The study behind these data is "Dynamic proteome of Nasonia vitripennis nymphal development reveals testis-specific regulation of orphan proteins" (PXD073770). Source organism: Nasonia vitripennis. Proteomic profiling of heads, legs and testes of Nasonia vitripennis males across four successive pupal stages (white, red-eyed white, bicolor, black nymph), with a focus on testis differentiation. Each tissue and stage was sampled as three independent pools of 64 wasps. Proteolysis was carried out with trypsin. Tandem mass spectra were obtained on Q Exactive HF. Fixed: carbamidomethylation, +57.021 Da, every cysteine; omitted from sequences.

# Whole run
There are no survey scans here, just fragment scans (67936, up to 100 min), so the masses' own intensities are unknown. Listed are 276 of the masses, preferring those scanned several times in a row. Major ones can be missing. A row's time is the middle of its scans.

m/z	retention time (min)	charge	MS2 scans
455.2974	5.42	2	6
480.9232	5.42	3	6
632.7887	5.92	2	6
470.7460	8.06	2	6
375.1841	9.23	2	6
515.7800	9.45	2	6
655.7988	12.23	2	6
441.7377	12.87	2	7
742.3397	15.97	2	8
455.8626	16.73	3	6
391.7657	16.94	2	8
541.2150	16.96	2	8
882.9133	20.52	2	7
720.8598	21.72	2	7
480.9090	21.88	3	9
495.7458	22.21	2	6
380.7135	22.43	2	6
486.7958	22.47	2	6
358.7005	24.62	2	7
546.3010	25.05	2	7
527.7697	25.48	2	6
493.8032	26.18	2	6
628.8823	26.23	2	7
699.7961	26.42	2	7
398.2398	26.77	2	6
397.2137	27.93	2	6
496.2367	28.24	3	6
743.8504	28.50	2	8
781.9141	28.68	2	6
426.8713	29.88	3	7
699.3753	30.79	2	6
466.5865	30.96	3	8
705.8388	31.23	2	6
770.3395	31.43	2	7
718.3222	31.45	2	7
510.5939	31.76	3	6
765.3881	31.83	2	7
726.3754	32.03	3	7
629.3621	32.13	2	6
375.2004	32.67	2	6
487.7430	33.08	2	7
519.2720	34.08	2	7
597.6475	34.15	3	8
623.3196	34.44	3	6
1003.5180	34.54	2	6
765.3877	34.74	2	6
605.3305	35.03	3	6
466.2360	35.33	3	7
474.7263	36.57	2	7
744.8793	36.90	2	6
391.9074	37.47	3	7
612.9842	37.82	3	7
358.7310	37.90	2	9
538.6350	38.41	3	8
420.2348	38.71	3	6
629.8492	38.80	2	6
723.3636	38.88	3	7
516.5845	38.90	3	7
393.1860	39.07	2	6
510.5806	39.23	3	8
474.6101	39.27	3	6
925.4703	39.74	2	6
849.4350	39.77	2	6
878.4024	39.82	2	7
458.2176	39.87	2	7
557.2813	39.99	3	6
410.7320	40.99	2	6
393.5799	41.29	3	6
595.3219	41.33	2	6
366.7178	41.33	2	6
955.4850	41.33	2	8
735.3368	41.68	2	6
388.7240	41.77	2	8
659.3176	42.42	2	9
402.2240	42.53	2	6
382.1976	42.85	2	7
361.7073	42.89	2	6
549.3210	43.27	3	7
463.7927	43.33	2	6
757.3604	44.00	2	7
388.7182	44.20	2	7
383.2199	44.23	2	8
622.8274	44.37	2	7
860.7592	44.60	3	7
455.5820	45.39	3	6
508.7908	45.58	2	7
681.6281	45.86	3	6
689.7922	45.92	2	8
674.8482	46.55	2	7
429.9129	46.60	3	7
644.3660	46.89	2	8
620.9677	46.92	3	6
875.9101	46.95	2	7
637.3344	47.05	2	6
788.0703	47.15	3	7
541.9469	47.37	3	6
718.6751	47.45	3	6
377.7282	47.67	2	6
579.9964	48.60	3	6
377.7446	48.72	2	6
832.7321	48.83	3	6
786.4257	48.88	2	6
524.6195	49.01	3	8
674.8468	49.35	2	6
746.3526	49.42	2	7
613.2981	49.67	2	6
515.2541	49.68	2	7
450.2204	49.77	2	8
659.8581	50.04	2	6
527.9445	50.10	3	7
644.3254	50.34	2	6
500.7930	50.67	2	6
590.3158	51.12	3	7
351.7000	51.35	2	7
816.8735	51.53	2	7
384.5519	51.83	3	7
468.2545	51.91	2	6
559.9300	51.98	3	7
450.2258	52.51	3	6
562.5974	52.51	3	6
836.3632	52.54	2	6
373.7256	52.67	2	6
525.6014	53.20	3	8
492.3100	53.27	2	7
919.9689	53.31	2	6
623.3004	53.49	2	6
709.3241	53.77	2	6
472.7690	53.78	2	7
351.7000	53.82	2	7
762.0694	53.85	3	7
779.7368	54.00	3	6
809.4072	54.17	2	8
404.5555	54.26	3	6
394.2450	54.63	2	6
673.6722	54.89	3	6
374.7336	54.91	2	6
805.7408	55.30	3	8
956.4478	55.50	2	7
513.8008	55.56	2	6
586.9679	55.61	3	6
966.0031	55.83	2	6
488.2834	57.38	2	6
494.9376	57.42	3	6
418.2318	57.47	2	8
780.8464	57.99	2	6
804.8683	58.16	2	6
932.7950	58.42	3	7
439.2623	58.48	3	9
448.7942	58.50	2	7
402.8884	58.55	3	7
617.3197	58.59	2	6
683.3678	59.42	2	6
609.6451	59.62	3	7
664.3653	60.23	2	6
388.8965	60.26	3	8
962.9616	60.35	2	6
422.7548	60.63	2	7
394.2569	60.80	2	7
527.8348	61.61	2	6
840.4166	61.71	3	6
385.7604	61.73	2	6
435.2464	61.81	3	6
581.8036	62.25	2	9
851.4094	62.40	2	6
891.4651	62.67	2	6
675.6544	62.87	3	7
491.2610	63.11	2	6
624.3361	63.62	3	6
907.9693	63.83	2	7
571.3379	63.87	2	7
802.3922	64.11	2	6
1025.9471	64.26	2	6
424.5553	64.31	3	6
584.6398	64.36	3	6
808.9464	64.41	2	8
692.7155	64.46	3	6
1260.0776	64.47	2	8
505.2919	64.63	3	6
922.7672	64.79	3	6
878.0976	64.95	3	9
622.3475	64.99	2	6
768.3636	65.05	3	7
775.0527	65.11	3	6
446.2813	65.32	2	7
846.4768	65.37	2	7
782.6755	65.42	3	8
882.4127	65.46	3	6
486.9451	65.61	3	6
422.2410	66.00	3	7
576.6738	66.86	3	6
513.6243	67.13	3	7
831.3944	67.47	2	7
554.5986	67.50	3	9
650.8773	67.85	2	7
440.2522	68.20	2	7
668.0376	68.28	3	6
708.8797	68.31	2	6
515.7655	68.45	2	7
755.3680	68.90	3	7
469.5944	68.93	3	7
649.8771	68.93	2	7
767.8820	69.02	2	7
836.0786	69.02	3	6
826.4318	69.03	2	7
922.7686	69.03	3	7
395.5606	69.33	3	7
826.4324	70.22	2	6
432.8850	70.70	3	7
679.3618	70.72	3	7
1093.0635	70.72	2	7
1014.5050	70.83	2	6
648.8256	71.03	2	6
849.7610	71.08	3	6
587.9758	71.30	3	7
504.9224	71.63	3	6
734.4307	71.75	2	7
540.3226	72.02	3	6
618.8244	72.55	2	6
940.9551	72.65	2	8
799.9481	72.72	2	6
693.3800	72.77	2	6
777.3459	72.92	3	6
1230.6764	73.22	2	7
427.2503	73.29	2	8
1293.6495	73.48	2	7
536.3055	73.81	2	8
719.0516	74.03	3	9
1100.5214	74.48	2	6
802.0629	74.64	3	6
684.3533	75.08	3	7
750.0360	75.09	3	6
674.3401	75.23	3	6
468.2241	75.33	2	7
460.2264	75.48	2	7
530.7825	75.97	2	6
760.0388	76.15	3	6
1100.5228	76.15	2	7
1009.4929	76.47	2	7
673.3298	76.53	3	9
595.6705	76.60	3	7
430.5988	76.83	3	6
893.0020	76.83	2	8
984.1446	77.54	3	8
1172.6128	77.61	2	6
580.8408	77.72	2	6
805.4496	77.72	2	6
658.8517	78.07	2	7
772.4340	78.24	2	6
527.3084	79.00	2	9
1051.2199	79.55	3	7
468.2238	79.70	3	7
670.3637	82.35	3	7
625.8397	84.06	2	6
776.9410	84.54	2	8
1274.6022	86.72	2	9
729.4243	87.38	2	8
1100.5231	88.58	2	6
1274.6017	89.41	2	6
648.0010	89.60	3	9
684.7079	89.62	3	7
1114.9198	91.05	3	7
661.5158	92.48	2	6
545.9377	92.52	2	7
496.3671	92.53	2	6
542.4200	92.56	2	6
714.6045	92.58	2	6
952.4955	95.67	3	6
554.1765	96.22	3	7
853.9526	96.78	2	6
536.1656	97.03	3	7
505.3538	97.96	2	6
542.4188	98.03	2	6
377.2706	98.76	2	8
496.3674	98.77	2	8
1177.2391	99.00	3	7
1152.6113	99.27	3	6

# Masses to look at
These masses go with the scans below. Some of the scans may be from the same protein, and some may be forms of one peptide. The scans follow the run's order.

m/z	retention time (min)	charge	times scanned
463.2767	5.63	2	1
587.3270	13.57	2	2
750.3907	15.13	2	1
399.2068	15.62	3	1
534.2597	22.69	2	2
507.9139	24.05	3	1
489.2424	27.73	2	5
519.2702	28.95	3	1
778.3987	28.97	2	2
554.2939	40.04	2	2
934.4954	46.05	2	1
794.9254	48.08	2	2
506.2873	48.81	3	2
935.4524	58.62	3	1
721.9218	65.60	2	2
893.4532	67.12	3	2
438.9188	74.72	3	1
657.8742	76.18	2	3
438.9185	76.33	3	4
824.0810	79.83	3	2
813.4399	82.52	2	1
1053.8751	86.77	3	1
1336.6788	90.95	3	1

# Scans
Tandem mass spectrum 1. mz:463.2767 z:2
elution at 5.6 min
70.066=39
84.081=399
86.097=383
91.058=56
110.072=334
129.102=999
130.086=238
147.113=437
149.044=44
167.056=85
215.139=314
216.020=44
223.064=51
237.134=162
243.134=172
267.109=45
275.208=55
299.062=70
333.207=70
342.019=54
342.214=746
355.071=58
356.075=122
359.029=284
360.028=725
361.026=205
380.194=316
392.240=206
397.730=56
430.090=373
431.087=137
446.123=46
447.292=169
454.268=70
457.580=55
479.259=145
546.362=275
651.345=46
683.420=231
Ranked matches: {"LEHVATKK": "99%"}
Labelled peaks:
129.102	y1-H2O
342.214	y6^2
147.113	y1
84.081	imm(K-NH3)
86.097	imm(L/I)
110.072	imm(H)
380.194	b3
215.139	a2
546.362	y5
130.086	y1-NH3
683.420	y6
243.134	b2
447.292	y4
237.134	internal-HV
479.259	b4
333.207	y6-H2O^2
454.268	prec-H2O^2
397.730	y7-H2O^2
275.208	y2
651.345	b6
267.109	internal-EH

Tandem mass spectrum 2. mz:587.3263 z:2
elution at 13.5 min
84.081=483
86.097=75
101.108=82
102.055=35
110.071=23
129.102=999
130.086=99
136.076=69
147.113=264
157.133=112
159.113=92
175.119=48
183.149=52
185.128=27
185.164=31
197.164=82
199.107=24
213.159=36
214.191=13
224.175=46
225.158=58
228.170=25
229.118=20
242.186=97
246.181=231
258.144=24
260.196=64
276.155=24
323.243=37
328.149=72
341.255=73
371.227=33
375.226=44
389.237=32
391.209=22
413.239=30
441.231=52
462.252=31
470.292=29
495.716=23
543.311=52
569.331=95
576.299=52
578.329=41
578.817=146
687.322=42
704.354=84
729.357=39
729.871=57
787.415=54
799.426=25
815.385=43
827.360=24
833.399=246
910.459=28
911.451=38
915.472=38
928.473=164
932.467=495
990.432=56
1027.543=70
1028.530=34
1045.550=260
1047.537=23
Ranked matches: {"KLVEQNSEVK": "99%"}
Labelled peaks:
129.102	y1-H2O
932.467	y8
84.081	imm(K-NH3)
147.113	y1
1045.550	y9
833.399	y7
246.181	y2
928.473	b8
578.817	prec-NH3^2
130.086	y1-NH3
242.186	b2
704.354	y6
101.108	a1
86.097	imm(L/I)
341.255	b3
1027.543	b9
225.158	b2-NH3
576.299	y5
224.175	b2-H2O
375.226	y3
815.385	y7-H2O
687.322	y6-NH3
911.451	b8-NH3
323.243	b3-H2O
213.159	internal-LV
102.055	imm(E)
1028.530	y9-NH3
185.164	internal-LV-CO
462.252	y4
470.292	b4
910.459	b8-H2O
228.170	y2-H2O
799.426	b7
391.209	b7-H2O^2
229.118	internal-VE
214.191	a2

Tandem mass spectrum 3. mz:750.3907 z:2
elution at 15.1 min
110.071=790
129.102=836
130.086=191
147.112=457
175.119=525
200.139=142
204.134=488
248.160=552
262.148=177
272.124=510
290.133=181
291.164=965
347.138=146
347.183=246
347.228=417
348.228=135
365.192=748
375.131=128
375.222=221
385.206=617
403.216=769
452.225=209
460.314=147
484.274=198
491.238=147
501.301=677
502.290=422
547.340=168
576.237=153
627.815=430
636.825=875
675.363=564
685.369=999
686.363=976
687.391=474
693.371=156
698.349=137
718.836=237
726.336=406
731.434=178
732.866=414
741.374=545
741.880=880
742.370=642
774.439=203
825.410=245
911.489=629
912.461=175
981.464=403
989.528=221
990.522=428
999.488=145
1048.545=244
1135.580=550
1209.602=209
Ranked matches: {"NLHSHHVSSPLSGK": "99%"}
Labelled peaks:
291.164	y3
741.880	prec-NH3^2
636.825	y12^2
129.102	y1-H2O
110.071	imm(H)
365.192	b3
501.301	y5
911.489	y9
385.206	internal-SSPL
675.363	y7
1135.580	y11
741.374	prec-H2O^2
272.124	internal-SSP
204.134	y2
147.112	y1
627.815	y12-H2O^2
726.336	b6
981.464	b9-H2O
347.183	b3-H2O
825.410	b7
1048.545	y10
1209.602	b11
452.225	b4
774.439	y8
484.274	y5-NH3
130.086	y1-NH3
693.371	y13^2
491.238	b9-H2O^2
999.488	b9
200.139	a2
698.349	a6

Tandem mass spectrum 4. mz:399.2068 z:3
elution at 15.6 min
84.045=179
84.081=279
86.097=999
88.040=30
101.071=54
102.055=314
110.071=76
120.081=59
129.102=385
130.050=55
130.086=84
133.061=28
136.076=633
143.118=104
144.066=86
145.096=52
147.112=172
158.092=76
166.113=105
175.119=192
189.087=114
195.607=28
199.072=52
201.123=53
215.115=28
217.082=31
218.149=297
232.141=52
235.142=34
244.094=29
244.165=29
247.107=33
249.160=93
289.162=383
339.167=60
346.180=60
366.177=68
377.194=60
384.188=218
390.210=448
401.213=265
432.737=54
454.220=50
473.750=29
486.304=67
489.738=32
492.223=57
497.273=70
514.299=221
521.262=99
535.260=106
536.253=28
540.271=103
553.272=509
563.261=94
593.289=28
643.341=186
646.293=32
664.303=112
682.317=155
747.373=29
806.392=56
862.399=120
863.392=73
Ranked matches: {"KGSQIEYTGGR": "99%"}
Labelled peaks:
86.097	imm(L/I)
136.076	imm(Y)
553.272	y5
390.210	y4
289.162	y3
102.055	imm(E)
84.081	imm(K-NH3)
401.213	b4
514.299	b5
384.188	b4-NH3
175.119	y1
643.341	b6
84.045	imm(E-H2O)
682.317	y6
664.303	y6-H2O
535.260	y5-H2O
158.092	y1-NH3
497.273	b5-NH3
486.304	a5
101.071	imm(Q)
232.141	y2
536.253	y5-NH3
195.607	y4^2
215.115	y2-NH3

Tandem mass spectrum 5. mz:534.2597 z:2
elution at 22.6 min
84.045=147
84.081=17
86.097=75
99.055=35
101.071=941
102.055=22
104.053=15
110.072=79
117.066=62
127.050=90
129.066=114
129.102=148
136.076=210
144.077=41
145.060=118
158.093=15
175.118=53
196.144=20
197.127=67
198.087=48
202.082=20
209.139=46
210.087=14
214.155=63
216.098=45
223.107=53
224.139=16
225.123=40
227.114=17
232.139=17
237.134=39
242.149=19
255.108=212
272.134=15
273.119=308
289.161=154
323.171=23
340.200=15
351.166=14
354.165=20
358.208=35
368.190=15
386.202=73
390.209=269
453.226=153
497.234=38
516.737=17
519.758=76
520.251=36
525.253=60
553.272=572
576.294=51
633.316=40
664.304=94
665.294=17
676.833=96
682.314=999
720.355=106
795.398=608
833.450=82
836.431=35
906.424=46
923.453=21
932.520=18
Relative to scan 4, this peptide measures about 128.09 Da lighter. Shared peaks include scan 4's y1, y2, y3, y4, y5 and y6. Shifted by that mass: that scan's b4 to 273.119 (b3 here), b5 to 386.202 (b4 here).
Ranked matches: {"GSQIEYTGGR": "99%"}
Labelled peaks:
682.314	y6
101.071	imm(Q)
795.398	y7
553.272	y5
273.119	b3
390.209	y4
255.108	b3-H2O
136.076	imm(Y)
289.161	y3
453.226	y8-H2O^2
84.045	imm(E-H2O)
145.060	b2
664.304	y6-H2O
127.050	b2-H2O
86.097	imm(L/I)
386.202	b4
214.155	internal-QI-CO
117.066	a2
525.253	prec-H2O^2
175.118	y1
198.087	internal-SQ-H2O
906.424	y8-NH3
216.098	internal-SQ
497.234	b5-H2O
358.208	a4
102.055	imm(E)
923.453	y8
242.149	internal-QI
232.139	y2
665.294	y6-NH3
158.093	y1-NH3
272.134	y3-NH3
368.190	b4-H2O

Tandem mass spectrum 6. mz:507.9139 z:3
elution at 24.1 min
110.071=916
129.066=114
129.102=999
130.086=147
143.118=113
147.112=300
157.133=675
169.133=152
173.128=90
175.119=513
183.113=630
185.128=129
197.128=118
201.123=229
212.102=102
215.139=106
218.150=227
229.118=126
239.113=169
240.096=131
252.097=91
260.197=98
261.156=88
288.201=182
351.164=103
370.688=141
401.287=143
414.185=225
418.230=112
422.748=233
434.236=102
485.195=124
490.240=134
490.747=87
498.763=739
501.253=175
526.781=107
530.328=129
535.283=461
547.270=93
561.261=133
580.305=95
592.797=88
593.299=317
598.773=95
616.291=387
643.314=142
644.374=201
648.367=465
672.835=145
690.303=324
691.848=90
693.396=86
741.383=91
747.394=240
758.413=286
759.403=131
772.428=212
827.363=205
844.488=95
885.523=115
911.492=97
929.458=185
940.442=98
Ranked matches: unassigned
Some peaks fit a peptide that may have been co-isolated: HTVEILHEEQER/3 at m/z 507.25, with y1 175.119, b2 239.113, y4 561.261, b5 580.305, y5 690.303, b6 693.396, y6 827.363, y7 940.442

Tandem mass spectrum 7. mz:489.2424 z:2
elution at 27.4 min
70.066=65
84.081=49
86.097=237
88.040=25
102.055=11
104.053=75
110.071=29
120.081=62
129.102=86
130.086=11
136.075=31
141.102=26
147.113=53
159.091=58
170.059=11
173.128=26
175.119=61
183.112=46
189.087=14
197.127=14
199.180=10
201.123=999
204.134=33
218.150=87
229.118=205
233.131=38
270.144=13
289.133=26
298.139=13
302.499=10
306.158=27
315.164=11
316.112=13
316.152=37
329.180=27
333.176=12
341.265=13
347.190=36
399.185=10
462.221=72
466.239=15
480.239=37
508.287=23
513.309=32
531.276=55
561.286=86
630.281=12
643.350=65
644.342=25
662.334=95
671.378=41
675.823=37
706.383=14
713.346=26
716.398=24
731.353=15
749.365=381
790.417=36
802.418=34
Ranked matches: {"DLSTVDEAK": "99%"}
Labelled peaks:
201.123	a2
749.365	y7
86.097	imm(L/I)
229.118	b2
662.334	y6
218.150	y2
561.286	y5
129.102	y1-H2O
462.221	y4
147.113	y1
84.081	imm(K-NH3)
480.239	prec-H2O^2
316.152	b3
347.190	y3
329.180	y3-H2O
88.040	a1
731.353	y7-H2O
189.087	internal-ST
298.139	b3-H2O
316.112	internal-DEA
130.086	y1-NH3
102.055	imm(E)
399.185	b4-H2O
Probable co-eluting peptide: LSNRPAYMPTEGK/3 at m/z 488.58, with y2 204.134, b3 315.164, y3 333.176, y5 531.276, b7 802.418

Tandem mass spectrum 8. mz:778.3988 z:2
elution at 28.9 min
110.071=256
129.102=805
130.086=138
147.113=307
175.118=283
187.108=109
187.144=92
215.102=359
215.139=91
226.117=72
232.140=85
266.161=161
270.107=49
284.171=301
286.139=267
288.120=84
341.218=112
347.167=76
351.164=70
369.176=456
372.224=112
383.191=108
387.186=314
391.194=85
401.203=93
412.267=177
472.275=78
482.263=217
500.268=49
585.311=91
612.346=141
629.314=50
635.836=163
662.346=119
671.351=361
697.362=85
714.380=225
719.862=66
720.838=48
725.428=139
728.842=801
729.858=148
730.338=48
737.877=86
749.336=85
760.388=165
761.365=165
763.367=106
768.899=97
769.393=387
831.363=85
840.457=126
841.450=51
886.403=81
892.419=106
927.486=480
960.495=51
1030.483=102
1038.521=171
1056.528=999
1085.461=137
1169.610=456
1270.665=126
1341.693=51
Ranked matches: {"VDATIESDLAEKHK": "99%"}
Labelled peaks:
1056.528	y9
129.102	y1-H2O
927.486	y8
369.176	b4-H2O
1169.610	y10
769.393	prec-H2O^2
671.351	y12^2
215.102	b2
387.186	b4
147.113	y1
284.171	y2
286.139	b3
110.071	imm(H)
482.263	b5-H2O
412.267	y3
1038.521	y9-H2O
635.836	y11^2
266.161	y2-H2O
612.346	y5
725.428	y6
130.086	y1-NH3
1270.665	y11
840.457	y7
662.346	y12-H2O^2
187.108	a2
401.203	internal-DATI
187.144	internal-TI-CO
585.311	y10^2
215.139	internal-TI
831.363	b8
288.120	internal-DAT
472.275	a5
719.862	y13-H2O^2
1341.693	y12
629.314	b6
500.268	b5
270.107	internal-DAT-H2O

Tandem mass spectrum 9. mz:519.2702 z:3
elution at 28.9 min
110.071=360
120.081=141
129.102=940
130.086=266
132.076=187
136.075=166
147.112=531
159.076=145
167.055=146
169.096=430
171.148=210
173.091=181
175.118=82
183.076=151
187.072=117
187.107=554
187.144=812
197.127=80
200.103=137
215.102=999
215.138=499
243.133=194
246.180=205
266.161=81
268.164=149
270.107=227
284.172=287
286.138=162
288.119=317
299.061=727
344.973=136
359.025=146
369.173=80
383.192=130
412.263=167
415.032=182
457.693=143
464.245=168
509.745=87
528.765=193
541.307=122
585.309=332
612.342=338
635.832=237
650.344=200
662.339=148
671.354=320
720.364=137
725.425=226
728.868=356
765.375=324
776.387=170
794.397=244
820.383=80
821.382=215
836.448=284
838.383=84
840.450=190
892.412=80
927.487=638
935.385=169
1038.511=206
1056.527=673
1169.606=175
The same neutral mass as scan 8, at another charge and at about the same time. Shared peaks include that scan's y6, y7, y8, y9, y10, y10^2, y11^2 and y12^2.
Ranked matches: {"VDATIESDLAEKHK": "99%"}
Labelled peaks:
215.102	b2
129.102	y1-H2O
187.144	internal-TI-CO
1056.527	y9
927.487	y8
187.107	a2
147.112	y1
215.138	internal-TI
110.071	imm(H)
728.868	y13^2
612.342	y5
585.309	y10^2
671.354	y12^2
288.119	internal-DAT
284.172	y2
130.086	y1-NH3
635.832	y11^2
270.107	internal-DAT-H2O
725.425	y6
1038.511	y9-H2O
243.133	internal-IE
528.765	y9^2
840.450	y7
173.091	internal-AT
1169.606	y10
464.245	y8^2
412.263	y3
286.138	b3
662.339	y12-H2O^2
159.076	internal-DA-CO
541.307	y4
187.072	internal-DA
266.161	y2-H2O
369.173	b4-H2O
197.127	internal-TI-H2O

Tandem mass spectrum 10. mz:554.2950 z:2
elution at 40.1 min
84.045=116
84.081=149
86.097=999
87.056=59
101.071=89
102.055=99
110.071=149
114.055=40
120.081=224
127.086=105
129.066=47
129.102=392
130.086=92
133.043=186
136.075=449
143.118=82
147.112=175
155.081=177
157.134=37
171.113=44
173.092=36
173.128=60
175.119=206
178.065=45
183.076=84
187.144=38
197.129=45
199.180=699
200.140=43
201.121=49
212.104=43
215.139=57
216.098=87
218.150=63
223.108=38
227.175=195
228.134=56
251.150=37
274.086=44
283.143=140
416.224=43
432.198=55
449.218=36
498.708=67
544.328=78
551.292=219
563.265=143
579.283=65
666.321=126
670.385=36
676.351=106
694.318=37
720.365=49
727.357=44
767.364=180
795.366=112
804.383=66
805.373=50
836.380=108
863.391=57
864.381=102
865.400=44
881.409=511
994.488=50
Ranked matches: {"LLNTDYNVR": "99%"}
Labelled peaks:
86.097	imm(L/I)
199.180	a2
881.409	y7
136.075	imm(Y)
551.292	y4
175.119	y1
227.175	b2
767.364	y6
666.321	y5
864.381	y7-NH3
216.098	internal-NT
87.056	imm(N)
863.391	y7-H2O
228.134	internal-LN
432.198	y7-H2O^2
994.488	y8
200.140	internal-LN-CO
Probable co-eluting peptide: YFTDYGSPR/2 at m/z 553.25, with y4 416.224, y5 579.283, y6 694.318, y7 795.366

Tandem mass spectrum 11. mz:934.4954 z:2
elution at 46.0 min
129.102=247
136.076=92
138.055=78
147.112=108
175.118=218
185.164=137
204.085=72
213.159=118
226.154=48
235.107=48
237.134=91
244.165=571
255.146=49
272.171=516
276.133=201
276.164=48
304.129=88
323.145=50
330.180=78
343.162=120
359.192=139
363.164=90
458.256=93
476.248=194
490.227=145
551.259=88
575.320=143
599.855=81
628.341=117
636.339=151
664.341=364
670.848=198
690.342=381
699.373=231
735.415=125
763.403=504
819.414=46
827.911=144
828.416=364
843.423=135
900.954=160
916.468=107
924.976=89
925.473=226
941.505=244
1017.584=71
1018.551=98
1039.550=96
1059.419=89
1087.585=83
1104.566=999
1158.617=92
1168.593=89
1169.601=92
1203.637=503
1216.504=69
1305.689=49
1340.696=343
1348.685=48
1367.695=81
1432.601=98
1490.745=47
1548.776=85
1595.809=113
Ranked matches: no confident match

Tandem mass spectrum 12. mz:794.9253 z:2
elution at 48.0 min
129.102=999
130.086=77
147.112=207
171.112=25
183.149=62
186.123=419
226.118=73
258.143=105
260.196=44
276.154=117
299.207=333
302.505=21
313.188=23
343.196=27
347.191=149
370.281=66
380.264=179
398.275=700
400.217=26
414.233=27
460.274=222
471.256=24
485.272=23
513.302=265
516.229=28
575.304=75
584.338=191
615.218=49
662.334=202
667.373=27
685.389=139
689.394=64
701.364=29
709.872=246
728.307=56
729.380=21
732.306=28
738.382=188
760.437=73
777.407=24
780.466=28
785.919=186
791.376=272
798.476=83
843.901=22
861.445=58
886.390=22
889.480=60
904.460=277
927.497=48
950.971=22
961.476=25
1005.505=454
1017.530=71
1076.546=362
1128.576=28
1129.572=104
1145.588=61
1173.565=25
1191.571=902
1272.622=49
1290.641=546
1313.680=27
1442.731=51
Ranked matches: {"LGKVDATIESDLAEK": "99%"}
Labelled peaks:
129.102	y1-H2O
1191.571	y11
398.275	b4
1290.641	y12
1005.505	y9
186.123	internal-GK
1076.546	y10
299.207	b3
904.460	y8
791.376	y7
513.302	b5
709.872	y13^2
460.274	y4
147.112	y1
662.334	y6
584.338	b6
738.382	y14^2
785.919	prec-H2O^2
380.264	b4-H2O
347.191	y3
685.389	b7
276.154	y2
258.143	y2-H2O
1129.572	b11
798.476	b8
130.086	y1-NH3
575.304	y5
370.281	a4
1442.731	b14
1272.622	y12-H2O
701.364	y13-NH3^2
780.466	b8-H2O
414.233	internal-KVDA
1313.680	b13
667.373	b7-H2O
343.196	b7^2
400.217	internal-GKVD
1173.565	y11-H2O
171.112	b2
729.380	y14-H2O^2

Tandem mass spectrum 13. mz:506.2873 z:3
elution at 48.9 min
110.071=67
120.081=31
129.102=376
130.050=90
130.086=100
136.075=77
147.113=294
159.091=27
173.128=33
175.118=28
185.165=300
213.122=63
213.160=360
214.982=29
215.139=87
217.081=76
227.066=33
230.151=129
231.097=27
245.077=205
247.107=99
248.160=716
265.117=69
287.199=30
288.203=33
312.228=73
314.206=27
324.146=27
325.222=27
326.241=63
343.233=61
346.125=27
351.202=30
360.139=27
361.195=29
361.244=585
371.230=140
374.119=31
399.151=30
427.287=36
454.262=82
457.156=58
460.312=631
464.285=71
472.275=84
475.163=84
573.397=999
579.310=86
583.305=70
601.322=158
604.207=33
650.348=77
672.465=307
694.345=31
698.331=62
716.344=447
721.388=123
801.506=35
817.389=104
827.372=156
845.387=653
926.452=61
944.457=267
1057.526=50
Ranked matches: {"KIETEDEVLVITK": "99%"}
Labelled peaks:
573.397	y5
248.160	y2
845.387	b7
460.312	y4
361.244	y3
716.344	b6
129.102	y1-H2O
213.160	internal-VL
672.465	y6
185.165	internal-VL-CO
147.113	y1
944.457	b8
245.077	internal-ED
601.322	b5
827.372	b7-H2O
371.230	b3
230.151	y2-H2O
817.389	a7
130.086	y1-NH3
215.139	internal-IT
475.163	internal-ETED
472.275	b4
454.262	b4-H2O
217.081	internal-ED-CO
312.228	internal-VLV
583.305	b5-H2O
326.241	internal-LVI
698.331	b6-H2O
926.452	b8-H2O
343.233	a3
801.506	y7
227.066	internal-ED-H2O
374.119	internal-EDE
287.199	y5^2
231.097	internal-ET
360.139	internal-ETE
314.206	internal-VIT
346.125	internal-TED

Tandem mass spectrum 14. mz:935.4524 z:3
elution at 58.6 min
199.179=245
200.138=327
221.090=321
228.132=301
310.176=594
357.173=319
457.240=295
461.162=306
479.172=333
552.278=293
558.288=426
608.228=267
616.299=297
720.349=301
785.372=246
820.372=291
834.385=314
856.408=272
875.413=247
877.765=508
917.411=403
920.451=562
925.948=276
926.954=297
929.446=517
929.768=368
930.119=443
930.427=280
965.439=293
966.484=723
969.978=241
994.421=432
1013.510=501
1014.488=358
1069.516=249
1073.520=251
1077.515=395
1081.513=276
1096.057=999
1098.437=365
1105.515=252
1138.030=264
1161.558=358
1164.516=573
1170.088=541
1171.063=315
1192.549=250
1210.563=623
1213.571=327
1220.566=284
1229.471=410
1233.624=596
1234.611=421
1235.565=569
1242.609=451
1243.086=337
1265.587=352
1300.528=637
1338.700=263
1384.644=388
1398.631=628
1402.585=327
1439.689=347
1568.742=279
Ranked matches: {"YGTGSGQQSVTAVETKEDGNSYWLVK": "90%"}
Labelled peaks:
966.484	y8
1210.563	y10
920.451	y16^2
1170.088	y21^2
929.446	prec-H2O^3
1013.510	y18^2
1077.515	y19^2
929.768	prec-NH3^3
1161.558	y21-NH3^2
1439.689	y12
1213.571	y22^2
221.090	b2
720.349	y12^2
965.439	b10
1568.742	y13
1081.513	y9
1192.549	y10-H2O
969.978	y17^2

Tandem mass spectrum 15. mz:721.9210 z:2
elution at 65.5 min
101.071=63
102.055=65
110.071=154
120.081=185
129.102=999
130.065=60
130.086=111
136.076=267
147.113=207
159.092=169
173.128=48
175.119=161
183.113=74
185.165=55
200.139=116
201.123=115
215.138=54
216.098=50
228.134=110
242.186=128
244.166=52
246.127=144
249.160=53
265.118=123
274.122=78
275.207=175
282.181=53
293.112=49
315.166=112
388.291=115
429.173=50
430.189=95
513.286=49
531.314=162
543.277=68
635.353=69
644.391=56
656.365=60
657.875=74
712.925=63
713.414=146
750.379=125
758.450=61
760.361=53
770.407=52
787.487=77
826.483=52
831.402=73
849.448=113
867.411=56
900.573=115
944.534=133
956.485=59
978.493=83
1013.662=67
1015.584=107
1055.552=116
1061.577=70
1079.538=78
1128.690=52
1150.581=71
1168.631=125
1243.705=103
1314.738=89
Ranked matches: {"KADDIINWVLKK": "99%"}
Labelled peaks:
129.102	y1-H2O
147.113	y1
275.207	y2
159.092	imm(W)
713.414	prec-NH3^2
1168.631	b10
200.139	b2
1055.552	b9
900.573	y7
388.291	y3
315.166	b3
130.086	y1-NH3
1243.705	y10
430.189	b4
1314.738	y11
787.487	y6
657.875	y11^2
183.113	b2-NH3
543.277	b5
1013.662	y8
712.925	prec-H2O^2
656.365	b6
956.485	b8
770.407	b7
1128.690	y9

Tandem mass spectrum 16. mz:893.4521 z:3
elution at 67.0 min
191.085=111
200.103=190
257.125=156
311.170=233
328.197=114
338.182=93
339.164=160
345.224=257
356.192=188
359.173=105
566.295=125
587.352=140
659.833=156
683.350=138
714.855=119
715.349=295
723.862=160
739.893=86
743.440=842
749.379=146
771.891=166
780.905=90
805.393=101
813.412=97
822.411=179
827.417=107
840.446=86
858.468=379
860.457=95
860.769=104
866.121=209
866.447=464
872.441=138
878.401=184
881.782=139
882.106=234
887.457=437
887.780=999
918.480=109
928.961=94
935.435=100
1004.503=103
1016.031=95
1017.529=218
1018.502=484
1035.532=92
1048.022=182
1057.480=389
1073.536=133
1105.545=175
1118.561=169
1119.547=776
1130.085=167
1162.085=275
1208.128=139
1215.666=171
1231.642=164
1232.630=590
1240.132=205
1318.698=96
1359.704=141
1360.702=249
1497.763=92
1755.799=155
Ranked matches: unidentified

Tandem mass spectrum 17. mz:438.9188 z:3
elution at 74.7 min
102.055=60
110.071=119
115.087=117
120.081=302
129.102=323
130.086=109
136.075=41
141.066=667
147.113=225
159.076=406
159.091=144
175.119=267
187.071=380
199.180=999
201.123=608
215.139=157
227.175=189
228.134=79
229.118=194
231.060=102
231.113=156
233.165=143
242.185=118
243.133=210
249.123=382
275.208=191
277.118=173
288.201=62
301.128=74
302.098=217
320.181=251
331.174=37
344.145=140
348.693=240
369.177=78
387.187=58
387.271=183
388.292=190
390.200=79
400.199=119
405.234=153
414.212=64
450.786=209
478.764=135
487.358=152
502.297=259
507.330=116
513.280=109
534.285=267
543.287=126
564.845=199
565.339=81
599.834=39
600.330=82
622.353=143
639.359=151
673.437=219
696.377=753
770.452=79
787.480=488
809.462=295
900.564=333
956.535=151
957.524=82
Relative to scan 15, this peptide measures about 128.09 Da lighter. Recurring here: that scan's y1, y2, y3, y6 and y7. Moved by the same mass: scan 15's b3 to 187.071 (b2 here), b4 to 302.098 (b3 here).
Ranked matches: {"ADDIINWVLKK": "99%"}
Labelled peaks:
787.480	y6
159.076	a2
187.071	b2
900.564	y7
129.102	y1-H2O
147.113	y1
673.437	y5
302.098	b3
450.786	y7^2
564.845	y9^2
275.208	y2
388.292	y3
487.358	y4
159.091	imm(W)
622.353	y10^2
344.145	internal-DDI
400.199	internal-NWV
507.330	y8^2
513.280	internal-INWV
130.086	y1-NH3
770.452	y6-NH3
414.212	internal-INW
Probable co-eluting peptide: LLEFLGHDVLR/3 at m/z 437.92, with y1 175.119, b2 227.175, y2 288.201, y3 387.271, y4 502.297, y5 639.359, y6 696.377, y7 809.462, y8 956.535

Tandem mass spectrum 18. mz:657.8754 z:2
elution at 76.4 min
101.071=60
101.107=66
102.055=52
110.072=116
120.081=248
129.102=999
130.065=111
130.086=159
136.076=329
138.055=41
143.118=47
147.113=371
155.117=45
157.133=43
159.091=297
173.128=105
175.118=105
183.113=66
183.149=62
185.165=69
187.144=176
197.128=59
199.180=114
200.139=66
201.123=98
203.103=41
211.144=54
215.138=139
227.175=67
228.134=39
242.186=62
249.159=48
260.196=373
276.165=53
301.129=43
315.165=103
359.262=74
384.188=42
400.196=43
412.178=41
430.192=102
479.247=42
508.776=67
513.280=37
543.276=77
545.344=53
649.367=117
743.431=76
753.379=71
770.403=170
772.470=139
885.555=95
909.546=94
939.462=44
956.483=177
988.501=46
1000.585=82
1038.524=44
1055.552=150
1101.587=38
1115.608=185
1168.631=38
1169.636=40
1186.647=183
Against scan 15, the neutral mass is about 128.09 Da lighter. Shared peaks include that scan's b3, b4, b5, b7, b8, b9, b10 and y1. Shifted by that mass: that scan's y3 to 260.196 (y2 here), y7 to 772.470 (y6 here), y8 to 885.555 (y7 here), y9 to 1000.585 (y8 here), y10 to 1115.608 (y9 here).
Ranked matches: {"KADDIINWVLK": "99%"}
Labelled peaks:
129.102	y1-H2O
260.196	y2
147.113	y1
159.091	imm(W)
1115.608	y9
1186.647	y10
956.483	b8
770.403	b7
130.086	y1-NH3
1055.552	b9
772.470	y6
649.367	prec-NH3^2
199.180	internal-II-CO
315.165	b3
430.192	b4
885.555	y7
1000.585	y8
543.276	b5
359.262	y3
753.379	b7-NH3
227.175	internal-II
200.139	b2
183.113	b2-NH3
101.107	a1
242.186	y2-H2O
545.344	y4
939.462	b8-NH3
1038.524	b9-NH3
400.196	internal-NWV
301.129	internal-NW
412.178	b4-H2O
1169.636	b10+i
228.134	internal-IN
1168.631	b10
513.280	internal-INWV

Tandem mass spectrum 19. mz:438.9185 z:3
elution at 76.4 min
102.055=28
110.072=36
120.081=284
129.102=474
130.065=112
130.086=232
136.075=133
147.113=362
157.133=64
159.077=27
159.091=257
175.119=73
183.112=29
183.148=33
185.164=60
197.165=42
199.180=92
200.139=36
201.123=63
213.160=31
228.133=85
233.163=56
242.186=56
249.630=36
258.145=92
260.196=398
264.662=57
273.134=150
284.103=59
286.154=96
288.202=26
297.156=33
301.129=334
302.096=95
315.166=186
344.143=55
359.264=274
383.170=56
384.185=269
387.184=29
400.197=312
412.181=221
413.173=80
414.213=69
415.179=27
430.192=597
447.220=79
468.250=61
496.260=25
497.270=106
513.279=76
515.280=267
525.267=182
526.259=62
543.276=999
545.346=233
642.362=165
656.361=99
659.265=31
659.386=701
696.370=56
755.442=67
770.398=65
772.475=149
The same neutral mass as scan 18, in a different charge state and at about the same time. The peaks in common include scan 18's b4, b5, b7, y1, y2, y3, y4 and y6.
Ranked matches: {"KADDIINWVLK": "99%"}
Labelled peaks:
543.276	b5
659.386	y5
430.192	b4
129.102	y1-H2O
260.196	y2
147.113	y1
301.129	internal-NW
400.197	internal-NWV
359.264	y3
515.280	a5
159.091	imm(W)
545.346	y4
130.086	y1-NH3
412.181	b4-H2O
315.166	b3
525.267	b5-H2O
642.362	y5-NH3
273.134	internal-NW-CO
772.475	y6
656.361	b6
286.154	internal-WV
302.096	internal-ADD
228.133	internal-IN
513.279	internal-INWV
414.213	internal-INW
755.442	y6-NH3
770.398	b7
185.164	internal-VL-CO
264.662	y4-NH3^2
242.186	y2-H2O
344.143	internal-DDI
200.139	b2
297.156	b3-H2O
213.160	internal-VL
183.112	b2-NH3
415.179	internal-ADDI

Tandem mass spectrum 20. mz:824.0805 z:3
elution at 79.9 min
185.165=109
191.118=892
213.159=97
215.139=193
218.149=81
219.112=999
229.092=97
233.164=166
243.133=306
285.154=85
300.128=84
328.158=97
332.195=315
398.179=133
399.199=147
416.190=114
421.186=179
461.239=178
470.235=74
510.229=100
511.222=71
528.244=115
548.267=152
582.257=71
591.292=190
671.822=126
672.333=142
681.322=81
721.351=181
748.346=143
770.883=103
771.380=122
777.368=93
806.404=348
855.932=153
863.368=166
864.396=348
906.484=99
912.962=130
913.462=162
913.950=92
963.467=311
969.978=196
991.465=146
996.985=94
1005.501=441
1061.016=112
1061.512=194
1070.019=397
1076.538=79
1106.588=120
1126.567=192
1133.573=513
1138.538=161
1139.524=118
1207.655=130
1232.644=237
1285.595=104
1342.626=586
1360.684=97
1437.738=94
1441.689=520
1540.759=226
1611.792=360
Ranked matches: {"AFIEANNVAVVGFFKDAESENAK": "99%"}
Labelled peaks:
219.112	b2
191.118	a2
1342.626	y12
1441.689	y13
1005.501	b19^2
1070.019	b20^2
1611.792	y15
806.404	y15^2
332.195	b3
243.133	internal-IE
1540.759	y14
969.978	y18^2
1061.512	b20-NH3^2
215.139	internal-IE-CO
1126.567	y21^2
721.351	y13^2
461.239	b4
863.368	y8
913.462	y17^2+i
1138.538	y10
855.932	y16^2
548.267	y5
399.199	internal-ANNV
991.465	y9
748.346	y7
912.962	y17^2
671.822	y12^2
771.380	y14^2+i
1061.016	b20-H2O^2
1285.595	y11
770.883	y14^2
229.092	internal-NN
328.158	internal-NNV
996.985	b19-NH3^2
285.154	internal-NVA
300.128	internal-ANN
218.149	y2

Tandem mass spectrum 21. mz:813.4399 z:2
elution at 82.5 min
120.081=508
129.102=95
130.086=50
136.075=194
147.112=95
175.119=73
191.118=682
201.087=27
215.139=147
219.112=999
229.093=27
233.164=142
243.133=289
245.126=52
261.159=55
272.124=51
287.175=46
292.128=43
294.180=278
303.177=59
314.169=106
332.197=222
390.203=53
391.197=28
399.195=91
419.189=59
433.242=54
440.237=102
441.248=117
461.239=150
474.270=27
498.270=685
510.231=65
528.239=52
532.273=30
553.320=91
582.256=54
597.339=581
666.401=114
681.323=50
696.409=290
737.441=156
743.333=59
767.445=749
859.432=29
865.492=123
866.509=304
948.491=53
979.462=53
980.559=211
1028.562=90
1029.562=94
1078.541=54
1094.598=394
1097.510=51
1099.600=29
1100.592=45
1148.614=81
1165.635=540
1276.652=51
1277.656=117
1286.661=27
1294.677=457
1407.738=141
Relative to scan 20, this peptide measures about 844.35 Da lighter. Shared peaks include that scan's b2, b3 and b4. Moved by the same mass: scan 20's y9 to 147.112 (y1 here), y10 to 294.180 (y2 here), y11 to 441.248 (y3 here), y12 to 498.270 (y4 here), y13 to 597.339 (y5 here).
Ranked matches: {"AFIEANNVAVVGFFK": "99%"}
Labelled peaks:
219.112	b2
767.445	y7
498.270	y4
191.118	a2
597.339	y5
1165.635	y11
120.081	imm(F)
1294.677	y12
1094.598	y10
866.509	y8
696.409	y6
243.133	internal-IE
294.180	y2
332.197	b3
980.559	y9
461.239	b4
215.139	internal-IE-CO
233.164	internal-FI-CO
441.248	y3
1277.656	y12-NH3
314.169	internal-IEA
147.112	y1
129.102	y1-H2O
399.195	internal-ANNV
1148.614	y11-NH3
743.333	b7-NH3
261.159	internal-FI
433.242	a4
390.203	internal-FIE
130.086	y1-NH3
532.273	b5
859.432	b8
201.087	internal-EA
229.093	internal-NN

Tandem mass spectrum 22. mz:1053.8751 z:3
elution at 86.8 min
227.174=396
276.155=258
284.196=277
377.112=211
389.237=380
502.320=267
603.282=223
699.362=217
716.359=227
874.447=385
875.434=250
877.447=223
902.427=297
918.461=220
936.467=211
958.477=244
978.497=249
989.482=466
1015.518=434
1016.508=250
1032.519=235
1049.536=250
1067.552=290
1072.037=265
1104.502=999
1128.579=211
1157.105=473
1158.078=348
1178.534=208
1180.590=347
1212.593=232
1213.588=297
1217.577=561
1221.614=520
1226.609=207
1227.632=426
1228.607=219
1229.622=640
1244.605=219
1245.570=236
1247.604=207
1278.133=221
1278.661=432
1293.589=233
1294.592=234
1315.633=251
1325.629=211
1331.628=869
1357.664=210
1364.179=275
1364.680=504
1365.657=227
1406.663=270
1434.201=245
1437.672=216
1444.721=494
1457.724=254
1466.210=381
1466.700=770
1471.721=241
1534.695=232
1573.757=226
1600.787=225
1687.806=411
Ranked matches: not identified

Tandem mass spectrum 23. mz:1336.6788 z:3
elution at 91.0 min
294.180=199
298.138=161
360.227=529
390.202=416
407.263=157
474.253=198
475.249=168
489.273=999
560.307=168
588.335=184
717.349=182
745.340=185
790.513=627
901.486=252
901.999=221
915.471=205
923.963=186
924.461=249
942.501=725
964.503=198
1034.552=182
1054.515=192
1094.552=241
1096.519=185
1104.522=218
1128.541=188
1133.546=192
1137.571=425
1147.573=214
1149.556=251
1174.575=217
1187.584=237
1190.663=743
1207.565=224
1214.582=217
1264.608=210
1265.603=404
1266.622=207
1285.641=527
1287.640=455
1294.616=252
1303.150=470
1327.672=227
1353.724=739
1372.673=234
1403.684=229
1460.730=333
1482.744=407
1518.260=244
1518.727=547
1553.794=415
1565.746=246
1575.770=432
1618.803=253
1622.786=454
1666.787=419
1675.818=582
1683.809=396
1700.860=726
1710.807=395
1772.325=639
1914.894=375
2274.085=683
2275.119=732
Ranked matches: {"VFLEVANSIDDTVFAISSNADVFAEYGVEDGKVVLFK": "90%"}
Labelled peaks:
489.273	b4
1190.663	y11
1353.724	y12
1700.860	y15
2274.085	y21
790.513	y7
360.227	b3
1303.150	y24^2
1137.571	y21^2
1666.787	y31-NH3^2
390.202	internal-FLE
1553.794	y14
1482.744	y13
1710.807	y32^2
1460.730	y27^2
1294.616	y24-NH3^2
1565.746	y29-H2O^2
1518.260	y28^2
1403.684	b13
294.180	y2
1128.541	y21-H2O^2
588.335	b5
407.263	y3

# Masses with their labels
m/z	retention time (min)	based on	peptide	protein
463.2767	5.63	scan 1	LEHVATKK	MIR domain-containing protein (A0A7M7G277)
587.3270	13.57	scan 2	KLVEQNSEVK	Protein disulfide-isomerase (A0A7M7G6G1)
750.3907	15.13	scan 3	NLHSHHVSSPLSGK	MIR domain-containing protein (A0A7M7G277)
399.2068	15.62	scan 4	KGSQIEYTGGR	Protein disulfide-isomerase (A0A7M7G6G1)
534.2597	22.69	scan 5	GSQIEYTGGR	Protein disulfide-isomerase (A0A7M7G6G1)
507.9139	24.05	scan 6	not assigned	-
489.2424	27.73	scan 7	DLSTVDEAK	Protein disulfide-isomerase (A0A7M7G6G1)
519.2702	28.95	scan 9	VDATIESDLAEKHK	Protein disulfide-isomerase (A0A7M7G6G1)
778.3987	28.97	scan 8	VDATIESDLAEKHK	Protein disulfide-isomerase (A0A7M7G6G1)
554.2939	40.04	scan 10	LLNTDYNVR	MIR domain-containing protein (A0A7M7G277)
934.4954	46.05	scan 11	not assigned	-
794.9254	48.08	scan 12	LGKVDATIESDLAEK	Protein disulfide-isomerase (A0A7M7G6G1)
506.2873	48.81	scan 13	KIETEDEVLVITK	Protein disulfide-isomerase (A0A7M7G6G1)
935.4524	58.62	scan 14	YGTGSGQQSVTAVETKEDGNSYWLVK	MIR domain-containing protein (A0A7M7G277)
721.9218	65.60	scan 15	KADDIINWVLKK	Protein disulfide-isomerase (A0A7M7G6G1)
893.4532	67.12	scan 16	not assigned	-
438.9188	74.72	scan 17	ADDIINWVLKK	Protein disulfide-isomerase (A0A7M7G6G1)
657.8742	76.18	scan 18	KADDIINWVLK	Protein disulfide-isomerase (A0A7M7G6G1)
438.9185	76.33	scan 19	KADDIINWVLK	Protein disulfide-isomerase (A0A7M7G6G1)
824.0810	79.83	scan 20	AFIEANNVAVVGFFKDAESENAK	Protein disulfide-isomerase (A0A7M7G6G1)
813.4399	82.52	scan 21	AFIEANNVAVVGFFK	Protein disulfide-isomerase (A0A7M7G6G1)
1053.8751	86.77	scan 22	not assigned	-
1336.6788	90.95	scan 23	VFLEVANSIDDTVFAISSNADVFAEYGVEDGKVVLFK	Protein disulfide-isomerase (A0A7M7G6G1)

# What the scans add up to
- Scans 1, 3, 10 and 14: 4 peptides of MIR domain-containing protein (100119531, A0A7M7G277). These scans cover residues 41-49, 57-82 and 103-124 of its 220 residues.
- Scans 2, 4, 5, 7, 8, 9, 12, 13, 15, 17, 18, 19, 20, 21 and 23: 13 peptides of Protein disulfide-isomerase (100121753, A0A7M7G6G1). These scans cover residues 21-33, 71-97, 109-131 and 138-206 of its 496 residues.